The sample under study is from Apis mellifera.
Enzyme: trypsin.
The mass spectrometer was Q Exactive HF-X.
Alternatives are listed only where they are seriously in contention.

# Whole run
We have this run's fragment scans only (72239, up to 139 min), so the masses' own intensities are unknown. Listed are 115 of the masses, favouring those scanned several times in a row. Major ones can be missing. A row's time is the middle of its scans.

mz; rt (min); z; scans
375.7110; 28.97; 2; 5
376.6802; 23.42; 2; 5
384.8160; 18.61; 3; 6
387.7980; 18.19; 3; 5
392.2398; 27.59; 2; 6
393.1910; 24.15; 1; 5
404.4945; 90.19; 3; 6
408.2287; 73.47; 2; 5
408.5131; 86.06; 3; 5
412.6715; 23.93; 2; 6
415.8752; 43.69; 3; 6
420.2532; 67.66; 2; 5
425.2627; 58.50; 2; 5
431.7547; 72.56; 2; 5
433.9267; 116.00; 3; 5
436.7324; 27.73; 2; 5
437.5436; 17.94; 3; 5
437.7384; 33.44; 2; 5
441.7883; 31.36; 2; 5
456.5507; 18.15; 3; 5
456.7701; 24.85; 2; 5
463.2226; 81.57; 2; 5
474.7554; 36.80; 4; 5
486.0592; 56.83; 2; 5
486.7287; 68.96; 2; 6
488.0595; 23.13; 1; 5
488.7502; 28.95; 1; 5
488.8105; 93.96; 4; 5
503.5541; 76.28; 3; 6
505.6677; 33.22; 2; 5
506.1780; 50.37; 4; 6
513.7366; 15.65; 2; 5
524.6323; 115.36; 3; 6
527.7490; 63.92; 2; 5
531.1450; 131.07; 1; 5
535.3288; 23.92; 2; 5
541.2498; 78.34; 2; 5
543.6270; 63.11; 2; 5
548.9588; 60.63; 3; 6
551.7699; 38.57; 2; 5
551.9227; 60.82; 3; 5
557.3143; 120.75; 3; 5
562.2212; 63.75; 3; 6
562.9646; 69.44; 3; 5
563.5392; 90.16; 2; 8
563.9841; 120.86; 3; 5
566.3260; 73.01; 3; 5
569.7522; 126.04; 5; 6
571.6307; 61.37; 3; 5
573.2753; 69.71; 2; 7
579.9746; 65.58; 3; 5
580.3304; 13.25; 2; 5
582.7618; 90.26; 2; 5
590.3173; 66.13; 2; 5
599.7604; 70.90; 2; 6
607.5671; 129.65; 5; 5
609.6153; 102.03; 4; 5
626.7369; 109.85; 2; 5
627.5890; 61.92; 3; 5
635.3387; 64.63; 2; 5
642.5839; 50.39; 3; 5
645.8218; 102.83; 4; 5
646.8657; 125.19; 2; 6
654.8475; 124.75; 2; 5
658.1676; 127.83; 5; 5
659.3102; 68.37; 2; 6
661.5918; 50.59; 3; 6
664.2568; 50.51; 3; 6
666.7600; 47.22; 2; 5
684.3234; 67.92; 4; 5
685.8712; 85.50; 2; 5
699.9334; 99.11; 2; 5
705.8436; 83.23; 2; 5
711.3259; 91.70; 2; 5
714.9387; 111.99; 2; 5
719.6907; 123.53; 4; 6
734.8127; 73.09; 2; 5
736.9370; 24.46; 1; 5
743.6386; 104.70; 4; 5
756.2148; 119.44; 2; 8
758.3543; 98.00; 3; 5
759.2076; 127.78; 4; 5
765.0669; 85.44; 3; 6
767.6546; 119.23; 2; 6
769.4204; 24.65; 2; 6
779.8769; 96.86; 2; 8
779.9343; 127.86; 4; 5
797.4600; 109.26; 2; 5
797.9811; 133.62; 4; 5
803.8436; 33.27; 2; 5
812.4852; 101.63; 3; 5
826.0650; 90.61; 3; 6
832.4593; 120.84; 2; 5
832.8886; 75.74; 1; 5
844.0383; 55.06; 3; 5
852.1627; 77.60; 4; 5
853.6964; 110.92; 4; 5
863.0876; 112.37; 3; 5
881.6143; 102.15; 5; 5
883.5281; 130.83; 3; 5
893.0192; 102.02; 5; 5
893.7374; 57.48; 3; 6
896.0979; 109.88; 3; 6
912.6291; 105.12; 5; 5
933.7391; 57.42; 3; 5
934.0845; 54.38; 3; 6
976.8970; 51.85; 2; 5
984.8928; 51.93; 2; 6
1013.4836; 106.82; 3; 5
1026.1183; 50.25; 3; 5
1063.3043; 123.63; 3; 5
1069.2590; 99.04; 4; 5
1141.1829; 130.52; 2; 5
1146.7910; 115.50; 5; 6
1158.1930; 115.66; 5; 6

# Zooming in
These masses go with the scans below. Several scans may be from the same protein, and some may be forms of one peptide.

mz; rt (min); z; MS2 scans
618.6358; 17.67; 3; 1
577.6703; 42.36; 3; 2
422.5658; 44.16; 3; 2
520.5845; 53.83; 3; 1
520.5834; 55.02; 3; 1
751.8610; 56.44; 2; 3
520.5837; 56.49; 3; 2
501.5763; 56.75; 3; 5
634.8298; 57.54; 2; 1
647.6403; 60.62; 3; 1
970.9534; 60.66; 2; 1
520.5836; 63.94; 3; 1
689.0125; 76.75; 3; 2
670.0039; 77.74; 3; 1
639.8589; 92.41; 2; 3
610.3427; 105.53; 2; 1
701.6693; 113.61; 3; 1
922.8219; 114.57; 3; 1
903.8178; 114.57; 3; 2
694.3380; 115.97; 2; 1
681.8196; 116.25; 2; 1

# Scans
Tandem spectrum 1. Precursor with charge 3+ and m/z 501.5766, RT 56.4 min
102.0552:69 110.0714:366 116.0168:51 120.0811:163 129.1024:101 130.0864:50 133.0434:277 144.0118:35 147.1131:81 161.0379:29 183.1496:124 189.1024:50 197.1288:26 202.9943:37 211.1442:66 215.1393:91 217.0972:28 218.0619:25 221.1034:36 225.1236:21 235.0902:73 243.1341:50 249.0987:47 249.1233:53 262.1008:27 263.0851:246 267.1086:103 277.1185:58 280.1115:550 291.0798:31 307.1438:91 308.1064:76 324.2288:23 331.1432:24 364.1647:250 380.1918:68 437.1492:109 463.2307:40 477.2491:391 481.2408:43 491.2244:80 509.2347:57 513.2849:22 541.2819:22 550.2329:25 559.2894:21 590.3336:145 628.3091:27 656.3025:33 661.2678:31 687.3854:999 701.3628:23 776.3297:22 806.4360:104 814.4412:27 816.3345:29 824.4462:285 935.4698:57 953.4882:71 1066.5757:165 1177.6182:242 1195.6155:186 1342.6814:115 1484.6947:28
ID: C[Carbamidomethyl]FELEHPIIGC[Carbamidomethyl]K
Posterior probability: 0.99
Fragment ions:
m/z 147.1131: y1
m/z 307.1438: y2
m/z 364.1647: y3
m/z 477.2491: y4
m/z 590.3336: y5
m/z 687.3854: y6
m/z 824.4462: y7
m/z 953.4882: y8
m/z 1066.5757: y9
m/z 1195.6155: y10
m/z 1342.6814: y11
m/z 308.1064: b2
m/z 437.1492: b3
m/z 550.2329: b4
m/z 816.3345: b6
m/z 129.1024: y1-H2O
m/z 130.0864: y1-NH3
m/z 935.4698: y8-H2O
m/z 661.2678: b5-H2O
m/z 133.0434: a1
m/z 280.1115: a2
m/z 183.1496: internal PI-CO
m/z 211.1442: internal PI
m/z 215.1393: internal EL-CO
m/z 225.1236: internal EL-H2O
m/z 243.1341: internal EL
m/z 249.0987: internal EH-H2O
m/z 249.1233: internal FE-CO
m/z 267.1086: internal EH
m/z 277.1185: internal FE
m/z 324.2288: internal PII
m/z 331.1432: internal IGC[Carbamidomethyl]
m/z 380.1918: internal LEH
m/z 509.2347: internal ELEH
m/z 541.2819: internal PIIGC[Carbamidomethyl]
m/z 102.0552: imm E
m/z 110.0714: imm H
m/z 120.0811: imm F

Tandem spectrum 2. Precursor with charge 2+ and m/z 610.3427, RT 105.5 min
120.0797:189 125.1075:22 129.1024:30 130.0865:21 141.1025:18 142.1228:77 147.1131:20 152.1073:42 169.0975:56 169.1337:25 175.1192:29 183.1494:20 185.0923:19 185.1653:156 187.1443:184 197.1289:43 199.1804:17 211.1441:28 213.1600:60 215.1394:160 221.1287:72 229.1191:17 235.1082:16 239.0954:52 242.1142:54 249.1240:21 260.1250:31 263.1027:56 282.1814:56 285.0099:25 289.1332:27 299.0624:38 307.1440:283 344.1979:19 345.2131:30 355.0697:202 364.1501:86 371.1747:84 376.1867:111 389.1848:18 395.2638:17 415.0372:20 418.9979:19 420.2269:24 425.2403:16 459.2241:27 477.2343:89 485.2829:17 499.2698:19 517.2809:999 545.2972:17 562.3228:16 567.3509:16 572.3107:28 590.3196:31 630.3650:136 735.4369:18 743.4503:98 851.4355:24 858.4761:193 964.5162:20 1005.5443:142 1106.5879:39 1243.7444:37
ID: LTFDLIPIC[Carbamidomethyl]K
Posterior probability: 0.99
Fragment ions:
m/z 147.1131: y1
m/z 307.1440: y2
m/z 420.2269: y3
m/z 517.2809: y4
m/z 630.3650: y5
m/z 743.4503: y6
m/z 858.4761: y7
m/z 1005.5443: y8
m/z 1106.5879: y9
m/z 215.1394: b2
m/z 477.2343: b4
m/z 590.3196: b5
m/z 129.1024: y1-H2O
m/z 130.0865: y1-NH3
m/z 289.1332: y2-H2O
m/z 499.2698: y4-H2O
m/z 197.1289: b2-H2O
m/z 344.1979: b3-H2O
m/z 459.2241: b4-H2O
m/z 572.3107: b5-H2O
m/z 187.1443: a2
m/z 562.3228: a5
m/z 183.1494: internal IP-CO
m/z 211.1441: internal IP
m/z 221.1287: internal TF-CO
m/z 229.1191: internal DL
m/z 235.1082: internal FD-CO
m/z 249.1240: internal TF
m/z 263.1027: internal FD
m/z 364.1501: internal TFD
m/z 371.1747: internal PIC[Carbamidomethyl]
m/z 376.1867: internal FDL
m/z 120.0797: imm F

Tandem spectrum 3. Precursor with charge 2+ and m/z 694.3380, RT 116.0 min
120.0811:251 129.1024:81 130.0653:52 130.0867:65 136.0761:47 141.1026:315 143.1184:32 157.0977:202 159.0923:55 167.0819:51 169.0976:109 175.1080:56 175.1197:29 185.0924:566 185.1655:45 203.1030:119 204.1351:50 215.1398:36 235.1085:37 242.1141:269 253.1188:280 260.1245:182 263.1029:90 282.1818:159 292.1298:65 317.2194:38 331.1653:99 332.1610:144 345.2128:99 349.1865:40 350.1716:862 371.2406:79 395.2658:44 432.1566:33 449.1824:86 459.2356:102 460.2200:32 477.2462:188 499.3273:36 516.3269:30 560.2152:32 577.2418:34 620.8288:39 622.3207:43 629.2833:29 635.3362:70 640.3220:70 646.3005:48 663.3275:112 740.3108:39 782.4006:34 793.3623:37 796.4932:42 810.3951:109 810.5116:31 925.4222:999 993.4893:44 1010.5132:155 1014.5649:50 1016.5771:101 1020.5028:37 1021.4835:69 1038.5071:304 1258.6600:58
ID: [Carbamidomethyl]-KYQWFDLPSF
Posterior probability: 0.65
Alternative assignments: K[Carbamidomethyl]YQWFDLPSF [0.05]
Too few site-determining ions to place the modification firmly.
Fragment ions, assuming the first:
m/z 253.1188: y2
m/z 350.1716: y3
m/z 349.1865: b2
m/z 477.2462: b3
m/z 663.3275: b4
m/z 810.3951: b5
m/z 925.4222: b6
m/z 1038.5071: b7
m/z 235.1085: y2-H2O
m/z 332.1610: b2-NH3
m/z 459.2356: b3-H2O
m/z 460.2200: b3-NH3
m/z 646.3005: b4-NH3
m/z 793.3623: b5-NH3
m/z 1020.5028: b7-H2O
m/z 1021.4835: b7-NH3
m/z 782.4006: a5
m/z 1010.5132: a7
m/z 157.0977: internal PS-CO
m/z 167.0819: internal PS-H2O
m/z 185.0924: internal PS
m/z 263.1029: internal FD
m/z 292.1298: internal YQ
m/z 449.1824: internal WFD
m/z 577.2418: internal QWFD
m/z 120.0811: imm F
m/z 136.0761: imm Y
m/z 159.0923: imm W

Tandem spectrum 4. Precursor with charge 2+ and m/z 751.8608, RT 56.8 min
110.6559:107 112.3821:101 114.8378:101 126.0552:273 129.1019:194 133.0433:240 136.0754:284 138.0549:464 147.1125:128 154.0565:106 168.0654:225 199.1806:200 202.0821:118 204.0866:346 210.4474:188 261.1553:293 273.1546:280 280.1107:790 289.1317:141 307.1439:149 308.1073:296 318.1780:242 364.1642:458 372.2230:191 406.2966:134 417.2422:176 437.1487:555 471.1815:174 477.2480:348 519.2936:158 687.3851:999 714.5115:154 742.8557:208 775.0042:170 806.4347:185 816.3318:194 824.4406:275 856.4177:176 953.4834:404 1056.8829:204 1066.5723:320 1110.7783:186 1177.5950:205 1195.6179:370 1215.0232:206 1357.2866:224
Same neutral mass as scan 1, in a different charge state and at about the same time. Recurring here: scan 1's y2, y3, y4, y6, y7, y8, y9 and y10.
ID: C[Carbamidomethyl]FELEHPIIGC[Carbamidomethyl]K
Posterior probability: 0.99
Fragment ions:
m/z 147.1125: y1
m/z 307.1439: y2
m/z 364.1642: y3
m/z 477.2480: y4
m/z 687.3851: y6
m/z 824.4406: y7
m/z 953.4834: y8
m/z 1066.5723: y9
m/z 1195.6179: y10
m/z 308.1073: b2
m/z 437.1487: b3
m/z 816.3318: b6
m/z 129.1019: y1-H2O
m/z 289.1317: y2-H2O
m/z 1177.5950: y10-H2O
m/z 133.0433: a1
m/z 280.1107: a2
m/z 742.8557: prec-H2O^2+

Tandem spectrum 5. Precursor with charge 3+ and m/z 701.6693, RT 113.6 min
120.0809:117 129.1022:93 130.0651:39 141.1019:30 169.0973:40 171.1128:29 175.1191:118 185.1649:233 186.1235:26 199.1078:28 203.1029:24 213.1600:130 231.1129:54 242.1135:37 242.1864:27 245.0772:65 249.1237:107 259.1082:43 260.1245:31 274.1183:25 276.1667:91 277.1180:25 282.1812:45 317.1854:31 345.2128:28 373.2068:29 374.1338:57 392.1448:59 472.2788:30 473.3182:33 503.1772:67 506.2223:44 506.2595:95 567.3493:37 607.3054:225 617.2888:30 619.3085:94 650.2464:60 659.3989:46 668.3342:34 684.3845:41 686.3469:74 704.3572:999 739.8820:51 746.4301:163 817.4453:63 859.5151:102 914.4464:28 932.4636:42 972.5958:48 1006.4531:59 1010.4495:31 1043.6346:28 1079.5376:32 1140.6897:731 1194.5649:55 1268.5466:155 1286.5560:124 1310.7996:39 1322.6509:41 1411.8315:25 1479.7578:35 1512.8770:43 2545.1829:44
ID: EFDEFLKDFDLPTTETR
Posterior probability: 0.99
Fragment ions:
m/z 175.1191: y1
m/z 276.1667: y2
m/z 506.2595: y4
m/z 607.3054: y5
m/z 704.3572: y6
m/z 817.4453: y7
m/z 932.4636: y8
m/z 1079.5376: y9
m/z 1194.5649: y10
m/z 1322.6509: y11
m/z 277.1180: b2
m/z 392.1448: b3
m/z 1286.5560: b10
m/z 686.3469: y6-H2O
m/z 259.1082: b2-H2O
m/z 374.1338: b3-H2O
m/z 503.1772: b4-H2O
m/z 650.2464: b5-H2O
m/z 1006.4531: b8-H2O
m/z 1268.5466: b10-H2O
m/z 249.1237: a2
m/z 171.1128: internal PT-CO
m/z 199.1078: internal PT
m/z 203.1029: internal TT
m/z 242.1864: internal LK
m/z 245.0772: internal DE
m/z 506.2223: internal KDFD
m/z 120.0809: imm F

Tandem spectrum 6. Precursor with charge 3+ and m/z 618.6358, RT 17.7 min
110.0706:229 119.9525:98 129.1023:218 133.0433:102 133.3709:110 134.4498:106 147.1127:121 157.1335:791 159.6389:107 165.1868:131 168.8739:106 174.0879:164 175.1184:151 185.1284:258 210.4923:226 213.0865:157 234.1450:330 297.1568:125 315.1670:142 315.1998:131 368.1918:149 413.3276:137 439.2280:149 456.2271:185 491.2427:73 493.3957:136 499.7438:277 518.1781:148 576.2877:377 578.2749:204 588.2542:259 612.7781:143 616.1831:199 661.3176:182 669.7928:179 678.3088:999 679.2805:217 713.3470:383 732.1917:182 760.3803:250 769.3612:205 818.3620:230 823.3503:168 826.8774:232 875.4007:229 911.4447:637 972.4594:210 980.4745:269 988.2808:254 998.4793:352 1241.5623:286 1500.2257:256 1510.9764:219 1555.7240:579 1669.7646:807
ID: ALNSLNQDSPTHHTYR
Posterior probability: 0.99
Fragment ions:
m/z 175.1184: y1
m/z 439.2280: y3
m/z 576.2877: y4
m/z 713.3470: y5
m/z 911.4447: y7
m/z 456.2271: y7^2+
m/z 998.4793: y8
m/z 499.7438: y8^2+
m/z 1241.5623: y10
m/z 678.3088: y11^2+
m/z 1555.7240: y13
m/z 1669.7646: y14
m/z 185.1284: b2
m/z 980.4745: y8-H2O
m/z 612.7781: y10-NH3^2+
m/z 669.7928: y11-NH3^2+
m/z 769.3612: y13-H2O^2+
m/z 826.8774: y14-NH3^2+
m/z 368.1918: b4-H2O
m/z 157.1335: a2
m/z 297.1568: internal LNS-H2O
m/z 315.1670: internal LNS
m/z 110.0706: imm H

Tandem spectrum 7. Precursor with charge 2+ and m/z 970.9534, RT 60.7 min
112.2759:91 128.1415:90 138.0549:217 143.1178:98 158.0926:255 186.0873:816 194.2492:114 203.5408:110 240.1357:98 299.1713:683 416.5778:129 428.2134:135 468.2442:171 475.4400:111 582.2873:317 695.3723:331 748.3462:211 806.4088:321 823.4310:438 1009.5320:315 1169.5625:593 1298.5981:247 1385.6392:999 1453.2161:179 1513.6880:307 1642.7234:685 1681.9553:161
ID: NAIEQSEC[Carbamidomethyl]SVQLNSSFK
Posterior probability: 0.99
Fragment ions:
m/z 468.2442: y4
m/z 582.2873: y5
m/z 695.3723: y6
m/z 823.4310: y7
m/z 1009.5320: y9
m/z 1169.5625: y10
m/z 1298.5981: y11
m/z 1385.6392: y12
m/z 1513.6880: y13
m/z 1642.7234: y14
m/z 186.0873: b2
m/z 299.1713: b3
m/z 428.2134: b4
m/z 806.4088: y7-NH3
m/z 748.3462: y13-H2O^2+
m/z 158.0926: a2

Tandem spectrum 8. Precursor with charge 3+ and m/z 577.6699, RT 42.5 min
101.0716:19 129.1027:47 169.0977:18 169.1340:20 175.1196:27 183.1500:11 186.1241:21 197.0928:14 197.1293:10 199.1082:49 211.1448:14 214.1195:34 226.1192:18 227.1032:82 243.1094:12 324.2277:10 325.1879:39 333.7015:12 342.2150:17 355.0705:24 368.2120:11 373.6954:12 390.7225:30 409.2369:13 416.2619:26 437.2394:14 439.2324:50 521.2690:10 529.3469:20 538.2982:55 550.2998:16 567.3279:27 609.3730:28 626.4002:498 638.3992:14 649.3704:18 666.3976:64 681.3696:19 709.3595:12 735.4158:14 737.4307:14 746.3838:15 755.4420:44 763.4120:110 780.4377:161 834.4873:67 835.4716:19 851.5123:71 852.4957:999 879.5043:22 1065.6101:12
ID: VNKPVQNVPEPLIQR
Posterior probability: 0.98
Fragment ions:
m/z 175.1196: y1
m/z 416.2619: y3
m/z 529.3469: y4
m/z 626.4002: y5
m/z 755.4420: y6
m/z 852.4957: y7
m/z 1065.6101: y9
m/z 214.1195: b2
m/z 342.2150: b3
m/z 666.3976: b6
m/z 333.7015: b6^2+
m/z 780.4377: b7
m/z 390.7225: b7^2+
m/z 879.5043: b8
m/z 609.3730: y5-NH3
m/z 737.4307: y6-H2O
m/z 834.4873: y7-H2O
m/z 835.4716: y7-NH3
m/z 197.0928: b2-NH3
m/z 325.1879: b3-NH3
m/z 649.3704: b6-NH3
m/z 763.4120: b7-NH3
m/z 186.1241: a2
m/z 638.3992: a6
m/z 851.5123: a8
m/z 169.1340: internal PV-CO
m/z 183.1500: internal PL-CO
m/z 197.1293: internal PV
m/z 199.1082: internal PE-CO
m/z 211.1448: internal PL
m/z 227.1032: internal PE
m/z 243.1094: internal QN
m/z 324.2277: internal PLI
m/z 437.2394: internal PEPL
m/z 439.2324: internal PVQN
m/z 538.2982: internal PVQNV
m/z 101.0716: imm Q

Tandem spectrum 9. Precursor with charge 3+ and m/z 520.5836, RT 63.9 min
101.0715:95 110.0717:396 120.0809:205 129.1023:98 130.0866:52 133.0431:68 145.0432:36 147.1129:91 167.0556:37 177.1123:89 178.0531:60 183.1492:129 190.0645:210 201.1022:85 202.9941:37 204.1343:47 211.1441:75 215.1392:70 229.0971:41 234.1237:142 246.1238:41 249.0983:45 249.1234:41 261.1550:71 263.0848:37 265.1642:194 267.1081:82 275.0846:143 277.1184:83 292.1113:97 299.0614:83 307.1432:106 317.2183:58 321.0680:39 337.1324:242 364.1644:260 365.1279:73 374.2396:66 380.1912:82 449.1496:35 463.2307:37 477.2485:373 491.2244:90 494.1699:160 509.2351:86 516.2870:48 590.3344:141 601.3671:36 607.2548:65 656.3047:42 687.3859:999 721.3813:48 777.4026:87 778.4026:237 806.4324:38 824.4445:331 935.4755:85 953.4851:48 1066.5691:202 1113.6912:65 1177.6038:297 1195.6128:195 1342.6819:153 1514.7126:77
Relative to scan 1, the neutral mass is about 57.02 Da heavier. The peaks in common include that scan's y4, y5, y6, y7, y8, y9, y10 and y11. Shifted by that mass: scan 1's b2 to 365.1279, b3 to 494.1699, b4 to 607.2548.
ID: [Carbamidomethyl]-C[Carbamidomethyl]FELEHPIIGC[Carbamidomethyl]K
Posterior probability: 0.90
Fragment ions:
m/z 147.1129: y1
m/z 307.1432: y2
m/z 364.1644: y3
m/z 477.2485: y4
m/z 590.3344: y5
m/z 687.3859: y6
m/z 824.4445: y7
m/z 953.4851: y8
m/z 1066.5691: y9
m/z 1195.6128: y10
m/z 1342.6819: y11
m/z 365.1279: b2
m/z 494.1699: b3
m/z 607.2548: b4
m/z 129.1023: y1-H2O
m/z 130.0866: y1-NH3
m/z 935.4755: y8-H2O
m/z 1177.6038: y10-H2O
m/z 190.0645: a1
m/z 337.1324: a2
m/z 183.1492: internal PI-CO
m/z 211.1441: internal PI
m/z 249.0983: internal EH-H2O
m/z 249.1234: internal FE-CO
m/z 267.1081: internal EH
m/z 277.1184: internal FE
m/z 380.1912: internal LEH
m/z 509.2351: internal ELEH
m/z 110.0717: imm H
m/z 120.0809: imm F
m/z 133.0431: imm C(cam)

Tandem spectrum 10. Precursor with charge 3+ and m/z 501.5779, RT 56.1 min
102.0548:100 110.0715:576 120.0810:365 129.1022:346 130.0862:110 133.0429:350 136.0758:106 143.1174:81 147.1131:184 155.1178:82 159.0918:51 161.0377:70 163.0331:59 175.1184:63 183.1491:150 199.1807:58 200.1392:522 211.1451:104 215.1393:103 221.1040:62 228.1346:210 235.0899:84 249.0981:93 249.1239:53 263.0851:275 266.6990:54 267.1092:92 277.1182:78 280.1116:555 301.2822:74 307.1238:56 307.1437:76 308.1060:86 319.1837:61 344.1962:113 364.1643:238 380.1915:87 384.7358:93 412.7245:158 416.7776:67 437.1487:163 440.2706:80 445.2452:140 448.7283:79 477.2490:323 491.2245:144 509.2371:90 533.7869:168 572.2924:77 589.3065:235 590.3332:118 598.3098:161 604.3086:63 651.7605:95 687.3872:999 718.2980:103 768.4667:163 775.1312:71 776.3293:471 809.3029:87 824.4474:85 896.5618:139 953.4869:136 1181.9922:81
Same precursor as scan 1 and at about the same time. Shared peaks include that scan's y1, y2, y3, y4, y5, y6, y7 and y8.
ID: C[Carbamidomethyl]FELEHPIIGC[Carbamidomethyl]K
Posterior probability: 0.99
Fragment ions:
m/z 147.1131: y1
m/z 307.1437: y2
m/z 364.1643: y3
m/z 477.2490: y4
m/z 590.3332: y5
m/z 687.3872: y6
m/z 344.1962: y6^2+
m/z 824.4474: y7
m/z 412.7245: y7^2+
m/z 953.4869: y8
m/z 533.7869: y9^2+
m/z 598.3098: y10^2+
m/z 308.1060: b2
m/z 437.1487: b3
m/z 129.1022: y1-H2O
m/z 130.0862: y1-NH3
m/z 589.3065: y10-H2O^2+
m/z 133.0429: a1
m/z 280.1116: a2
m/z 183.1491: internal PI-CO
m/z 211.1451: internal PI
m/z 249.0981: internal EH-H2O
m/z 249.1239: internal FE-CO
m/z 267.1092: internal EH
m/z 277.1182: internal FE
m/z 380.1915: internal LEH
m/z 509.2371: internal ELEH
m/z 102.0548: imm E
m/z 110.0715: imm H
m/z 120.0810: imm F

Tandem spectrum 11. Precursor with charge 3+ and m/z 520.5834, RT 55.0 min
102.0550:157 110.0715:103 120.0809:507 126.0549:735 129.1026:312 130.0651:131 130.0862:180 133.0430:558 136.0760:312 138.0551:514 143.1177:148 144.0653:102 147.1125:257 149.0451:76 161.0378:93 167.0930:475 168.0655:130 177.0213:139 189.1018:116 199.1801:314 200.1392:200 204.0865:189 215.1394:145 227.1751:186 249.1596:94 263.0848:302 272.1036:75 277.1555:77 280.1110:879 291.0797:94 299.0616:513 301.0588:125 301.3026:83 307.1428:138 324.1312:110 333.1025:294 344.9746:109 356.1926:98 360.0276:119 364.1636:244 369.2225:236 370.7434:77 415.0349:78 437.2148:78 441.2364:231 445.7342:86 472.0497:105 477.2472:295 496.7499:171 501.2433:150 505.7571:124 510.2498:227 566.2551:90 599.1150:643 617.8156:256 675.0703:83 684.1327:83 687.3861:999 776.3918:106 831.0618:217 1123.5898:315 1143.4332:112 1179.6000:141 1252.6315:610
The same precursor as scan 9, but 9 min earlier. A modification may sit on another residue here, which would move the fragments between the two sites. The peaks in common include scan 9's y1, y2, y3, y4 and y6.
ID: C[Carbamidomethyl]FELEH[Carbamidomethyl]PIIGC[Carbamidomethyl]K
Posterior probability: 0.70
Fragment ions:
m/z 147.1125: y1
m/z 307.1428: y2
m/z 364.1636: y3
m/z 477.2472: y4
m/z 687.3861: y6
m/z 441.2364: y7^2+
m/z 505.7571: y8^2+
m/z 1123.5898: y9
m/z 1252.6315: y10
m/z 129.1026: y1-H2O
m/z 130.0862: y1-NH3
m/z 496.7499: y8-H2O^2+
m/z 617.8156: y10-H2O^2+
m/z 133.0430: a1
m/z 280.1110: a2
m/z 437.2148: internal LEH[Carbamidomethyl]
m/z 566.2551: internal ELEH[Carbamidomethyl]
m/z 102.0550: imm E
m/z 110.0715: imm H
m/z 120.0809: imm F

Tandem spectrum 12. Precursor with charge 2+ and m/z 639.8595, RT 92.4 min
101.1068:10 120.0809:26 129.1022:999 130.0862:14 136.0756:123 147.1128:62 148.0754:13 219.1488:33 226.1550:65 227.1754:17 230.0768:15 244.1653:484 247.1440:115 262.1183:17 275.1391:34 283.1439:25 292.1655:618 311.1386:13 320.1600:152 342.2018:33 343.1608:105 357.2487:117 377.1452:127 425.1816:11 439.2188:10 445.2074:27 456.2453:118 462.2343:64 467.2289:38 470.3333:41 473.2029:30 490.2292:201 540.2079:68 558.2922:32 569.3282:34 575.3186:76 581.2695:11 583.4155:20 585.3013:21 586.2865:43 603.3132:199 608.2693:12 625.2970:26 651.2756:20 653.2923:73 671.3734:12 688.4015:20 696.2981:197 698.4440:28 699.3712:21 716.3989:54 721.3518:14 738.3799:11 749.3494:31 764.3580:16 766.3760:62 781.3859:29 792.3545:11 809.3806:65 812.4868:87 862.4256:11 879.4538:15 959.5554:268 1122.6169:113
ID: [Carbamidomethyl]-VYFNDIIIPK
Posterior probability: 0.90
Fragment ions:
m/z 147.1128: y1
m/z 244.1653: y2
m/z 357.2487: y3
m/z 470.3333: y4
m/z 583.4155: y5
m/z 698.4440: y6
m/z 812.4868: y7
m/z 959.5554: y8
m/z 1122.6169: y9
m/z 320.1600: b2
m/z 467.2289: b3
m/z 581.2695: b4
m/z 696.2981: b5
m/z 809.3806: b6
m/z 130.0862: y1-NH3
m/z 226.1550: y2-H2O
m/z 792.3545: b6-NH3
m/z 129.1022: a1
m/z 292.1655: a2
m/z 781.3859: a6
m/z 227.1754: internal II
m/z 230.0768: internal ND
m/z 262.1183: internal FN
m/z 283.1439: internal YF-CO
m/z 311.1386: internal YF
m/z 342.2018: internal DII
m/z 343.1608: internal NDI
m/z 377.1452: internal FND
m/z 425.1816: internal YFN
m/z 456.2453: internal NDII
m/z 490.2292: internal FNDI
m/z 540.2079: internal YFND
m/z 101.1068: imm K
m/z 120.0809: imm F
m/z 136.0756: imm Y

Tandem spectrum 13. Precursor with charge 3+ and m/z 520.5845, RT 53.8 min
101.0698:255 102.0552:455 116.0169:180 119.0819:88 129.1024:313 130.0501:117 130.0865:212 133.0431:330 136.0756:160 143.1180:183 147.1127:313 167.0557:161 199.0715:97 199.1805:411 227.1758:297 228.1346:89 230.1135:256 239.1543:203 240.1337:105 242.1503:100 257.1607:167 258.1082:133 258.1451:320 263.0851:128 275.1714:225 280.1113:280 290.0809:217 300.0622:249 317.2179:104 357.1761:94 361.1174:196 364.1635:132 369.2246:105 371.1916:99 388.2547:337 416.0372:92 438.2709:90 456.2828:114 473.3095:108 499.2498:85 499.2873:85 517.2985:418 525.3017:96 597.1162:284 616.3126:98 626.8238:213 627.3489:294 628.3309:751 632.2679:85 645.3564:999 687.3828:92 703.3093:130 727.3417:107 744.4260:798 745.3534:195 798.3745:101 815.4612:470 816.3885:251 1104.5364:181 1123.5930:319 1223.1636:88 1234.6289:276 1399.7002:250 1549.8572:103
ID: C[Carbamidomethyl]FELEH[Carbamidomethyl]PIIGC[Carbamidomethyl]K
Posterior probability: 0.45
Alternative assignments: C[Carbamidomethyl]FELE[Carbamidomethyl]HPIIGC[Carbamidomethyl]K [0.25]
Too few site-determining ions to place the modification firmly.
Fragment ions, assuming the first:
m/z 147.1127: y1
m/z 364.1635: y3
m/z 687.3828: y6
m/z 1123.5930: y9
m/z 626.8238: y10^2+
m/z 1399.7002: y11
m/z 129.1024: y1-H2O
m/z 130.0865: y1-NH3
m/z 1234.6289: y10-H2O
m/z 133.0431: a1
m/z 280.1113: a2
m/z 102.0552: imm E

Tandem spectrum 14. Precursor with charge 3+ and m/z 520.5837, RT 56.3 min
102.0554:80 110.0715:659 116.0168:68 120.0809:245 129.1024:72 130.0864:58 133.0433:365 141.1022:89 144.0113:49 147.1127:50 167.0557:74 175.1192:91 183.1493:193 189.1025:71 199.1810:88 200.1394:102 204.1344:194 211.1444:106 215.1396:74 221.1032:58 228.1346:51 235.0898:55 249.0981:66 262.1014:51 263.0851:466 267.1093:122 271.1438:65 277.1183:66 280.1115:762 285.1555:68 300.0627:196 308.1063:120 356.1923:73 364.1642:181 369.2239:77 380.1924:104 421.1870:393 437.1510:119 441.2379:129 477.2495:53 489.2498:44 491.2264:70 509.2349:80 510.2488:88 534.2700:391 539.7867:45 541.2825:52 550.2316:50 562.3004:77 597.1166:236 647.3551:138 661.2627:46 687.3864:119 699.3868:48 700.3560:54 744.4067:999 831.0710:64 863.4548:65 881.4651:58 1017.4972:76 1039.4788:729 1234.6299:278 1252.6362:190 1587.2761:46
ID: unknown

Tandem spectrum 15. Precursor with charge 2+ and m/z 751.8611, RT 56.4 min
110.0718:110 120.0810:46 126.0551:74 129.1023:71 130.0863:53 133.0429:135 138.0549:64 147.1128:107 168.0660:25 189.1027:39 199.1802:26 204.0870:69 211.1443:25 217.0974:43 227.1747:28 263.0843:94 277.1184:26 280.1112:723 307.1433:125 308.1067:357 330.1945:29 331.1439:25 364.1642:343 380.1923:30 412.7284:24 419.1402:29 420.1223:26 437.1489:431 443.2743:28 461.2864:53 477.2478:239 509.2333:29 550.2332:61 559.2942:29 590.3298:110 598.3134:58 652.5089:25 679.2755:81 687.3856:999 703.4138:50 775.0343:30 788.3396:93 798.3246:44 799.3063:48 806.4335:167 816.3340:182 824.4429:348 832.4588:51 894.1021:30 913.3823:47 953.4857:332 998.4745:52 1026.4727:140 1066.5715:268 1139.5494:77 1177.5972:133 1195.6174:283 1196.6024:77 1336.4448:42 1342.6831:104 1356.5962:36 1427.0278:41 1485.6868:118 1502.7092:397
The same neutral mass as scan 1, in a different charge state and at about the same time. Shared peaks include scan 1's y4, y5, y6, y7, y8, y9, y10 and y11.
ID: C[Carbamidomethyl]FELEHPIIGC[Carbamidomethyl]K
Posterior probability: 0.99
Fragment ions:
m/z 147.1128: y1
m/z 307.1433: y2
m/z 364.1642: y3
m/z 477.2478: y4
m/z 590.3298: y5
m/z 687.3856: y6
m/z 824.4429: y7
m/z 412.7284: y7^2+
m/z 953.4857: y8
m/z 1066.5715: y9
m/z 1195.6174: y10
m/z 598.3134: y10^2+
m/z 1342.6831: y11
m/z 308.1067: b2
m/z 437.1489: b3
m/z 550.2332: b4
m/z 679.2755: b5
m/z 816.3340: b6
m/z 913.3823: b7
m/z 1026.4727: b8
m/z 1139.5494: b9
m/z 1356.5962: b11
m/z 129.1023: y1-H2O
m/z 130.0863: y1-NH3
m/z 1177.5972: y10-H2O
m/z 419.1402: b3-H2O
m/z 798.3246: b6-H2O
m/z 133.0429: a1
m/z 280.1112: a2
m/z 788.3396: a6
m/z 998.4745: a8
m/z 1502.7092: prec
m/z 199.1802: internal II-CO
m/z 211.1443: internal PI
m/z 227.1747: internal II
m/z 277.1184: internal FE
m/z 331.1439: internal IGC[Carbamidomethyl]
m/z 380.1923: internal LEH
m/z 461.2864: internal HPII
m/z 509.2333: internal ELEH
m/z 110.0718: imm H
m/z 120.0810: imm F

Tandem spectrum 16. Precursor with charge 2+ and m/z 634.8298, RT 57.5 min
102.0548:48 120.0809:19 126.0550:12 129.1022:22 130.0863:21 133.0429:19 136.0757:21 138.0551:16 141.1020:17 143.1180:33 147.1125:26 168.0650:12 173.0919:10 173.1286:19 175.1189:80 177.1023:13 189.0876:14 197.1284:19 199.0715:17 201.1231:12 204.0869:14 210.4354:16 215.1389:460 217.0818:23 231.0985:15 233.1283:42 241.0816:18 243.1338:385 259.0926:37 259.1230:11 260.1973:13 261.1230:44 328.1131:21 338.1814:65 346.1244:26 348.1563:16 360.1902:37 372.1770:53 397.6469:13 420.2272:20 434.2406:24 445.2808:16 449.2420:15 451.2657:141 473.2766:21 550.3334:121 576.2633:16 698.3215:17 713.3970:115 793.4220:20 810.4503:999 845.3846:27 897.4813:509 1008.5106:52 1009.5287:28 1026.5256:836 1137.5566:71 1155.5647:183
ID: LEESPYVIYR
Posterior probability: 0.99
Fragment ions:
m/z 175.1189: y1
m/z 338.1814: y2
m/z 451.2657: y3
m/z 550.3334: y4
m/z 713.3970: y5
m/z 810.4503: y6
m/z 897.4813: y7
m/z 449.2420: y7^2+
m/z 1026.5256: y8
m/z 1155.5647: y9
m/z 243.1338: b2
m/z 372.1770: b3
m/z 434.2406: y3-NH3
m/z 793.4220: y6-NH3
m/z 1008.5106: y8-H2O
m/z 1137.5566: y9-H2O
m/z 215.1389: a2
m/z 189.0876: internal ES-CO
m/z 199.0715: internal ES-H2O
m/z 217.0818: internal ES
m/z 231.0985: internal EE-CO
m/z 233.1283: internal PY-CO
m/z 241.0816: internal EE-H2O
m/z 259.0926: internal EE
m/z 261.1230: internal PY
m/z 328.1131: internal EES-H2O
m/z 346.1244: internal EES
m/z 348.1563: internal SPY
m/z 360.1902: internal PYV
m/z 473.2766: internal PYVI
m/z 102.0548: imm E
m/z 136.0757: imm Y

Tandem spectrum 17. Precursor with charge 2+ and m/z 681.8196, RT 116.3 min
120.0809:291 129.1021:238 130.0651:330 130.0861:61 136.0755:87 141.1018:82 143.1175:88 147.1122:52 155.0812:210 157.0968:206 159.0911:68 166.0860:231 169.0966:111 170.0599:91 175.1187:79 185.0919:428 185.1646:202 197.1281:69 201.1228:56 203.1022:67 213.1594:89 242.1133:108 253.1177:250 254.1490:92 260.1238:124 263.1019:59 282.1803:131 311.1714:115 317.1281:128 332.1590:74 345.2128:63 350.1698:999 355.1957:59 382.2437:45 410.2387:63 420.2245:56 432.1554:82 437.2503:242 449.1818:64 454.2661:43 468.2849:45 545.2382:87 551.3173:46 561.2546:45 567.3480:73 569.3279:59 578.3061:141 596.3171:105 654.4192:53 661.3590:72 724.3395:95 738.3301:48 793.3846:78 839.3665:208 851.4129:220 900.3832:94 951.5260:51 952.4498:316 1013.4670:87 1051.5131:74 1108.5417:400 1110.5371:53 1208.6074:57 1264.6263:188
ID: KYQW[Dioxidation]FDLPSF
Posterior probability: 0.85
Fragment ions:
m/z 166.0860: y1
m/z 253.1177: y2
m/z 350.1698: y3
m/z 420.2245: b3
m/z 900.3832: b6
m/z 1013.4670: b7
m/z 1110.5371: b8
m/z 332.1590: y3-H2O
m/z 120.0809: imm F
m/z 136.0755: imm Y
m/z 159.0911: imm W

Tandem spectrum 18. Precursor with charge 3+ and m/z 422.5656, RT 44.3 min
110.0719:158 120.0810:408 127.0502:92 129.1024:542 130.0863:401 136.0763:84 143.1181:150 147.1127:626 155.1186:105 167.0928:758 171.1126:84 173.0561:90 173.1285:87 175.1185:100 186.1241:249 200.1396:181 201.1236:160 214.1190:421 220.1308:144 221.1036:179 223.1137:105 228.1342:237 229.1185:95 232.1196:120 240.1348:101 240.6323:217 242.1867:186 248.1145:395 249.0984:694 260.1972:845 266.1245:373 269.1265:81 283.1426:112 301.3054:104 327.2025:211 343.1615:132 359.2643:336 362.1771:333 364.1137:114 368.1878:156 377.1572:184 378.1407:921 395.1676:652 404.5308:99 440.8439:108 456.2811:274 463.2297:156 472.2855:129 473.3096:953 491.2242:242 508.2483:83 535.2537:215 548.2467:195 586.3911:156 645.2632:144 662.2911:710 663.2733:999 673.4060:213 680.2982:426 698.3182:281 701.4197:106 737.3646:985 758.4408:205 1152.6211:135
ID: QHELGDINVLK
Posterior probability: 0.99
Fragment ions:
m/z 147.1127: y1
m/z 260.1972: y2
m/z 359.2643: y3
m/z 473.3096: y4
m/z 586.3911: y5
m/z 701.4197: y6
m/z 758.4408: y7
m/z 266.1245: b2
m/z 395.1676: b3
m/z 508.2483: b4
m/z 283.1426: b5^2+
m/z 680.2982: b6
m/z 129.1024: y1-H2O
m/z 130.0863: y1-NH3
m/z 242.1867: y2-H2O
m/z 456.2811: y4-NH3
m/z 248.1145: b2-H2O
m/z 249.0984: b2-NH3
m/z 377.1572: b3-H2O
m/z 378.1407: b3-NH3
m/z 491.2242: b4-NH3
m/z 548.2467: b5-NH3
m/z 662.2911: b6-H2O
m/z 663.2733: b6-NH3
m/z 143.1181: internal LG-CO
m/z 171.1126: internal LG
m/z 173.0561: internal GD
m/z 186.1241: internal NV-CO
m/z 200.1396: internal IN-CO
m/z 201.1236: internal DI-CO
m/z 214.1190: internal NV
m/z 228.1342: internal IN
m/z 229.1185: internal DI
m/z 327.2025: internal INV
m/z 343.1615: internal DIN
m/z 110.0719: imm H

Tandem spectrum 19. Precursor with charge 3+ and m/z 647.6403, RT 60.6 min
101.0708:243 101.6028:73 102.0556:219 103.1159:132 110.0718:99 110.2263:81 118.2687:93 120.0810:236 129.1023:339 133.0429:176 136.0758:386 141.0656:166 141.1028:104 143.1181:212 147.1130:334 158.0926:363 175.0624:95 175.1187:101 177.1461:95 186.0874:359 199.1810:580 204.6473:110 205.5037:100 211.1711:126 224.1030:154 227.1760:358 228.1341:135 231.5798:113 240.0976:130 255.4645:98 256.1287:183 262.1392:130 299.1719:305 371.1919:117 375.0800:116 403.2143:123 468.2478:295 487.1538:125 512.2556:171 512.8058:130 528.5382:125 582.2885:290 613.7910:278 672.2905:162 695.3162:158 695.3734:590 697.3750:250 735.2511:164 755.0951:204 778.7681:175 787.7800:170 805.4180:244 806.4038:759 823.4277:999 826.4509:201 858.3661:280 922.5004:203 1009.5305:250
The same neutral mass as scan 7, in a different charge state and at about the same time. The peaks in common include that scan's b2, b3, y4, y5, y6, y7 and y9.
ID: NAIEQSEC[Carbamidomethyl]SVQLNSSFK
Posterior probability: 0.99
Fragment ions:
m/z 147.1130: y1
m/z 468.2478: y4
m/z 582.2885: y5
m/z 695.3734: y6
m/z 823.4277: y7
m/z 922.5004: y8
m/z 1009.5305: y9
m/z 186.0874: b2
m/z 299.1719: b3
m/z 129.1023: y1-H2O
m/z 805.4180: y7-H2O
m/z 806.4038: y7-NH3
m/z 403.2143: y7-H2O^2+
m/z 158.0926: a2
m/z 228.1341: internal VQ
m/z 371.1919: internal IEQ
m/z 101.0708: imm Q
m/z 102.0556: imm E
m/z 120.0810: imm F
m/z 133.0429: imm C(cam)

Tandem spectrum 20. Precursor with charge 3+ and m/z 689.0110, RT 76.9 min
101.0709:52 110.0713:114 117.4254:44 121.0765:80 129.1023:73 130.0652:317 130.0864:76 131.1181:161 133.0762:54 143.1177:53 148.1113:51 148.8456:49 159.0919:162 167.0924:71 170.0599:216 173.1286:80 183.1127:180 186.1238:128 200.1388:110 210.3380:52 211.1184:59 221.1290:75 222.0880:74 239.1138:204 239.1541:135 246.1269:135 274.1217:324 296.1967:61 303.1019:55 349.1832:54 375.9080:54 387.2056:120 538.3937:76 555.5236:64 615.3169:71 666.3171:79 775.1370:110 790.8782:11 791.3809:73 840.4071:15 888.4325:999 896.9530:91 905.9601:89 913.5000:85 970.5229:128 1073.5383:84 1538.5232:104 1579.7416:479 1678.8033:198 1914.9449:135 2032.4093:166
ID: IC[Carbamidomethyl]LVTFEEK[Carbamidomethyl]PWQQSSR
Posterior probability: 0.60
Alternative assignments: IC[Carbamidomethyl]LVTFEE[Carbamidomethyl]KPWQQSSR [0.05]; IC[Carbamidomethyl]LVTFE[Carbamidomethyl]EKPWQQSSR [0.05]
Too few site-determining ions to place the modification firmly.
Fragment ions, assuming the first:
m/z 349.1832: y3
m/z 791.3809: y6
m/z 888.4325: y7
m/z 1073.5383: y8
m/z 666.3171: y10^2+
m/z 1579.7416: y12
m/z 1678.8033: y13
m/z 274.1217: b2
m/z 387.2056: b3
m/z 246.1269: a2
m/z 101.0709: imm Q
m/z 159.0919: imm W

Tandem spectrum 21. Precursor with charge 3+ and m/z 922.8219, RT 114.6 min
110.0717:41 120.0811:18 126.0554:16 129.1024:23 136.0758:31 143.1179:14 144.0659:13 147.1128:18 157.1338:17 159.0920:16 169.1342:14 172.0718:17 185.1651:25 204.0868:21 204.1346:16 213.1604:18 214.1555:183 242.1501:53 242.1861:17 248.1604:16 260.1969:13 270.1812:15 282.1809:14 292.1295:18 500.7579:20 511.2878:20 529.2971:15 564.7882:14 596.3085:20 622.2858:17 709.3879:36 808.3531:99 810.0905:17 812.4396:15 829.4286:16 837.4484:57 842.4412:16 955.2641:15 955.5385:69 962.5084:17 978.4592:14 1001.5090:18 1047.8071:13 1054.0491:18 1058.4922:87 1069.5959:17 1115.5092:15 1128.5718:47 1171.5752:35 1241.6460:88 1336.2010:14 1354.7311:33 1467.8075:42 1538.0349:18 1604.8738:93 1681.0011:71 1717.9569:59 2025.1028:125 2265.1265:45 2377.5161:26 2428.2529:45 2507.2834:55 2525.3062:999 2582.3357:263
ID: [Carbamidomethyl]-AIPPSSNIIQYQILLHIGESDC[Carbamidomethyl]LK
Posterior probability: 0.35
Fragment ions:
m/z 147.1128: y1
m/z 260.1969: y2
m/z 622.2858: y5
m/z 808.3531: y7
m/z 1058.4922: y9
m/z 1171.5752: y10
m/z 2428.2529: y21
m/z 810.0905: y21^3+
m/z 2525.3062: y22
m/z 842.4412: y22^3+
m/z 242.1501: b2
m/z 837.4484: b8
m/z 1241.6460: b11
m/z 129.1024: y1-H2O
m/z 242.1861: y2-H2O
m/z 214.1555: a2
m/z 292.1295: internal QY
m/z 110.0717: imm H
m/z 136.0758: imm Y

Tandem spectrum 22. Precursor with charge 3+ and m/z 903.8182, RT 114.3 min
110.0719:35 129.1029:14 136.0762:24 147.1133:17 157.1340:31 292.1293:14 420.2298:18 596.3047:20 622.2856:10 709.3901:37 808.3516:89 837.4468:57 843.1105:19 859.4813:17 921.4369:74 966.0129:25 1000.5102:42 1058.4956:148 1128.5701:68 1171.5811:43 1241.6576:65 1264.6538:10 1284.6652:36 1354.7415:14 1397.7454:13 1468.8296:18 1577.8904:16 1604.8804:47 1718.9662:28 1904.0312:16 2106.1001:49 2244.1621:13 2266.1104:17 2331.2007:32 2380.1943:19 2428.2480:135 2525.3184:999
ID: AIPPSSNIIQYQILLHIGESDC[Carbamidomethyl]LK
Posterior probability: 0.99
Fragment ions:
m/z 147.1133: y1
m/z 420.2298: y3
m/z 622.2856: y5
m/z 808.3516: y7
m/z 921.4369: y8
m/z 1058.4956: y9
m/z 1171.5811: y10
m/z 1284.6652: y11
m/z 1397.7454: y12
m/z 2244.1621: y19
m/z 2331.2007: y20
m/z 2428.2480: y21
m/z 2525.3184: y22
m/z 129.1029: y1-H2O
m/z 157.1340: a2
m/z 292.1293: internal QY
m/z 596.3047: internal PPSSNI
m/z 110.0719: imm H
m/z 136.0762: imm Y

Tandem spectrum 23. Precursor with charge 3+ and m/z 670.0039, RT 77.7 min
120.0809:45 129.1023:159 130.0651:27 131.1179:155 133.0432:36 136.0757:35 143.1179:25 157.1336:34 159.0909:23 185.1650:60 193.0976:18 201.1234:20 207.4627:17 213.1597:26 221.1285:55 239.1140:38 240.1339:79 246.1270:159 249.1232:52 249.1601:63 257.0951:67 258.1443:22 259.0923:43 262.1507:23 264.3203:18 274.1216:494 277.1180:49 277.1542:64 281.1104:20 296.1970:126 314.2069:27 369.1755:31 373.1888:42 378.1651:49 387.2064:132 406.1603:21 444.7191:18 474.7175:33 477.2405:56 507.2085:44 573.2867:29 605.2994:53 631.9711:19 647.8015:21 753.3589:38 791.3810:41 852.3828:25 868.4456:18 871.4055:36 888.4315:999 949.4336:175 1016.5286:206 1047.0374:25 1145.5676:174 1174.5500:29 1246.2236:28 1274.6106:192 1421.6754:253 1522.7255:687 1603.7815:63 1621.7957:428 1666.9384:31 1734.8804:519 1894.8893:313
ID: IC[Carbamidomethyl]LVTFEEKPWQQSSR
Posterior probability: 0.99
Fragment ions:
m/z 262.1507: y2
m/z 477.2405: y4
m/z 605.2994: y5
m/z 791.3810: y6
m/z 888.4315: y7
m/z 444.7191: y7^2+
m/z 1016.5286: y8
m/z 1145.5676: y9
m/z 573.2867: y9^2+
m/z 1274.6106: y10
m/z 1421.6754: y11
m/z 1522.7255: y12
m/z 1621.7957: y13
m/z 1734.8804: y14
m/z 274.1216: b2
m/z 387.2064: b3
m/z 871.4055: y7-NH3
m/z 753.3589: y12-NH3^2+
m/z 1603.7815: y13-H2O
m/z 246.1270: a2
m/z 185.1650: internal LV-CO
m/z 201.1234: internal VT
m/z 213.1597: internal LV
m/z 221.1285: internal TF-CO
m/z 240.1339: internal EK-H2O
m/z 249.1232: internal TF
m/z 258.1443: internal EK
m/z 259.0923: internal EE
m/z 277.1180: internal FE
m/z 296.1970: internal LVT-H2O
m/z 314.2069: internal LVT
m/z 373.1888: internal C[Carbamidomethyl]LV
m/z 378.1651: internal TFE
m/z 406.1603: internal FEE
m/z 507.2085: internal TFEE
m/z 120.0809: imm F
m/z 133.0432: imm C(cam)
m/z 159.0909: imm W

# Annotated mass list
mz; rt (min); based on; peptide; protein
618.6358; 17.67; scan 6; ALNSLNQDSPTHHTYR; Cysteine proteinase CG12163 isoform X2 (A0A7M7R6H0)
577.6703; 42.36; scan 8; VNKPVQNVPEPLIQR; Cysteine proteinase CG12163 isoform X2 (A0A7M7R6H0)
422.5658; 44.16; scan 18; QHELGDINVLK; Cysteine proteinase CG12163 isoform X2 (A0A7M7R6H0)
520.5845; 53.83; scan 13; C[Carbamidomethyl]FELEH[Carbamidomethyl]PIIGC[Carbamidomethyl]K (only a guess); Phospholipase A2 (A0A7M7LKE8), if the peptide is right
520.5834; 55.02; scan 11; C[Carbamidomethyl]FELEH[Carbamidomethyl]PIIGC[Carbamidomethyl]K (uncertain); Phospholipase A2 (A0A7M7LKE8), if the peptide is right
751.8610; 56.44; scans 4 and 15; C[Carbamidomethyl]FELEHPIIGC[Carbamidomethyl]K; Phospholipase A2 (A0A7M7LKE8)
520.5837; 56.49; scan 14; no label; -
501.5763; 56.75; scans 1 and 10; C[Carbamidomethyl]FELEHPIIGC[Carbamidomethyl]K; Phospholipase A2 (A0A7M7LKE8)
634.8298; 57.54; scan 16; LEESPYVIYR; Cysteine proteinase CG12163 isoform X2 (A0A7M7R6H0)
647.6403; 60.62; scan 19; NAIEQSEC[Carbamidomethyl]SVQLNSSFK; Cysteine proteinase CG12163 isoform X2 (A0A7M7R6H0)
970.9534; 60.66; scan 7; NAIEQSEC[Carbamidomethyl]SVQLNSSFK; Cysteine proteinase CG12163 isoform X2 (A0A7M7R6H0)
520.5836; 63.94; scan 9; [Carbamidomethyl]-C[Carbamidomethyl]FELEHPIIGC[Carbamidomethyl]K; Phospholipase A2 (A0A7M7LKE8)
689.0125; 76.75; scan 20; IC[Carbamidomethyl]LVTFEEK[Carbamidomethyl]PWQQSSR (uncertain); Cysteine proteinase CG12163 isoform X2 (A0A7M7R6H0), if the peptide is right
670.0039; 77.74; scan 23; IC[Carbamidomethyl]LVTFEEKPWQQSSR; Cysteine proteinase CG12163 isoform X2 (A0A7M7R6H0)
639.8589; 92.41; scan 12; [Carbamidomethyl]-VYFNDIIIPK; Phospholipase A2 (A0A7M7LKE8)
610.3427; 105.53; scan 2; LTFDLIPIC[Carbamidomethyl]K; Cysteine proteinase CG12163 isoform X2 (A0A7M7R6H0)
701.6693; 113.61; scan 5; EFDEFLKDFDLPTTETR; Cysteine proteinase CG12163 isoform X2 (A0A7M7R6H0)
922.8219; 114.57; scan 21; [Carbamidomethyl]-AIPPSSNIIQYQILLHIGESDC[Carbamidomethyl]LK (only a guess); Cysteine proteinase CG12163 isoform X2 (A0A7M7R6H0), if the peptide is right
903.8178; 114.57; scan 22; AIPPSSNIIQYQILLHIGESDC[Carbamidomethyl]LK; Cysteine proteinase CG12163 isoform X2 (A0A7M7R6H0)
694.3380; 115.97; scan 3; [Carbamidomethyl]-KYQWFDLPSF (uncertain); Phospholipase A2 (A0A7M7LKE8), if the peptide is right
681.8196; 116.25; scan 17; KYQW[Dioxidation]FDLPSF; Phospholipase A2 (A0A7M7LKE8)

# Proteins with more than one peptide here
- Scans 1, 4, 9, 10, 12, 15 and 17: 3 peptides of Phospholipase A2 (LOC724436, A0A7M7LKE8). These scans cover residues 124-145 and 164-173 of its 173 residues. Scans 3, 11 and 13 may belong here too.
- Scans 2, 5, 6, 7, 8, 16, 18, 19, 22 and 23: 9 peptides of Cysteine proteinase CG12163 isoform X2 (408851, A0A7M7R6H0). These scans cover residues 27-57, 67-86, 103-113, 231-287 and 386-402 of its 881 residues. Scans 20 and 21 may belong here too.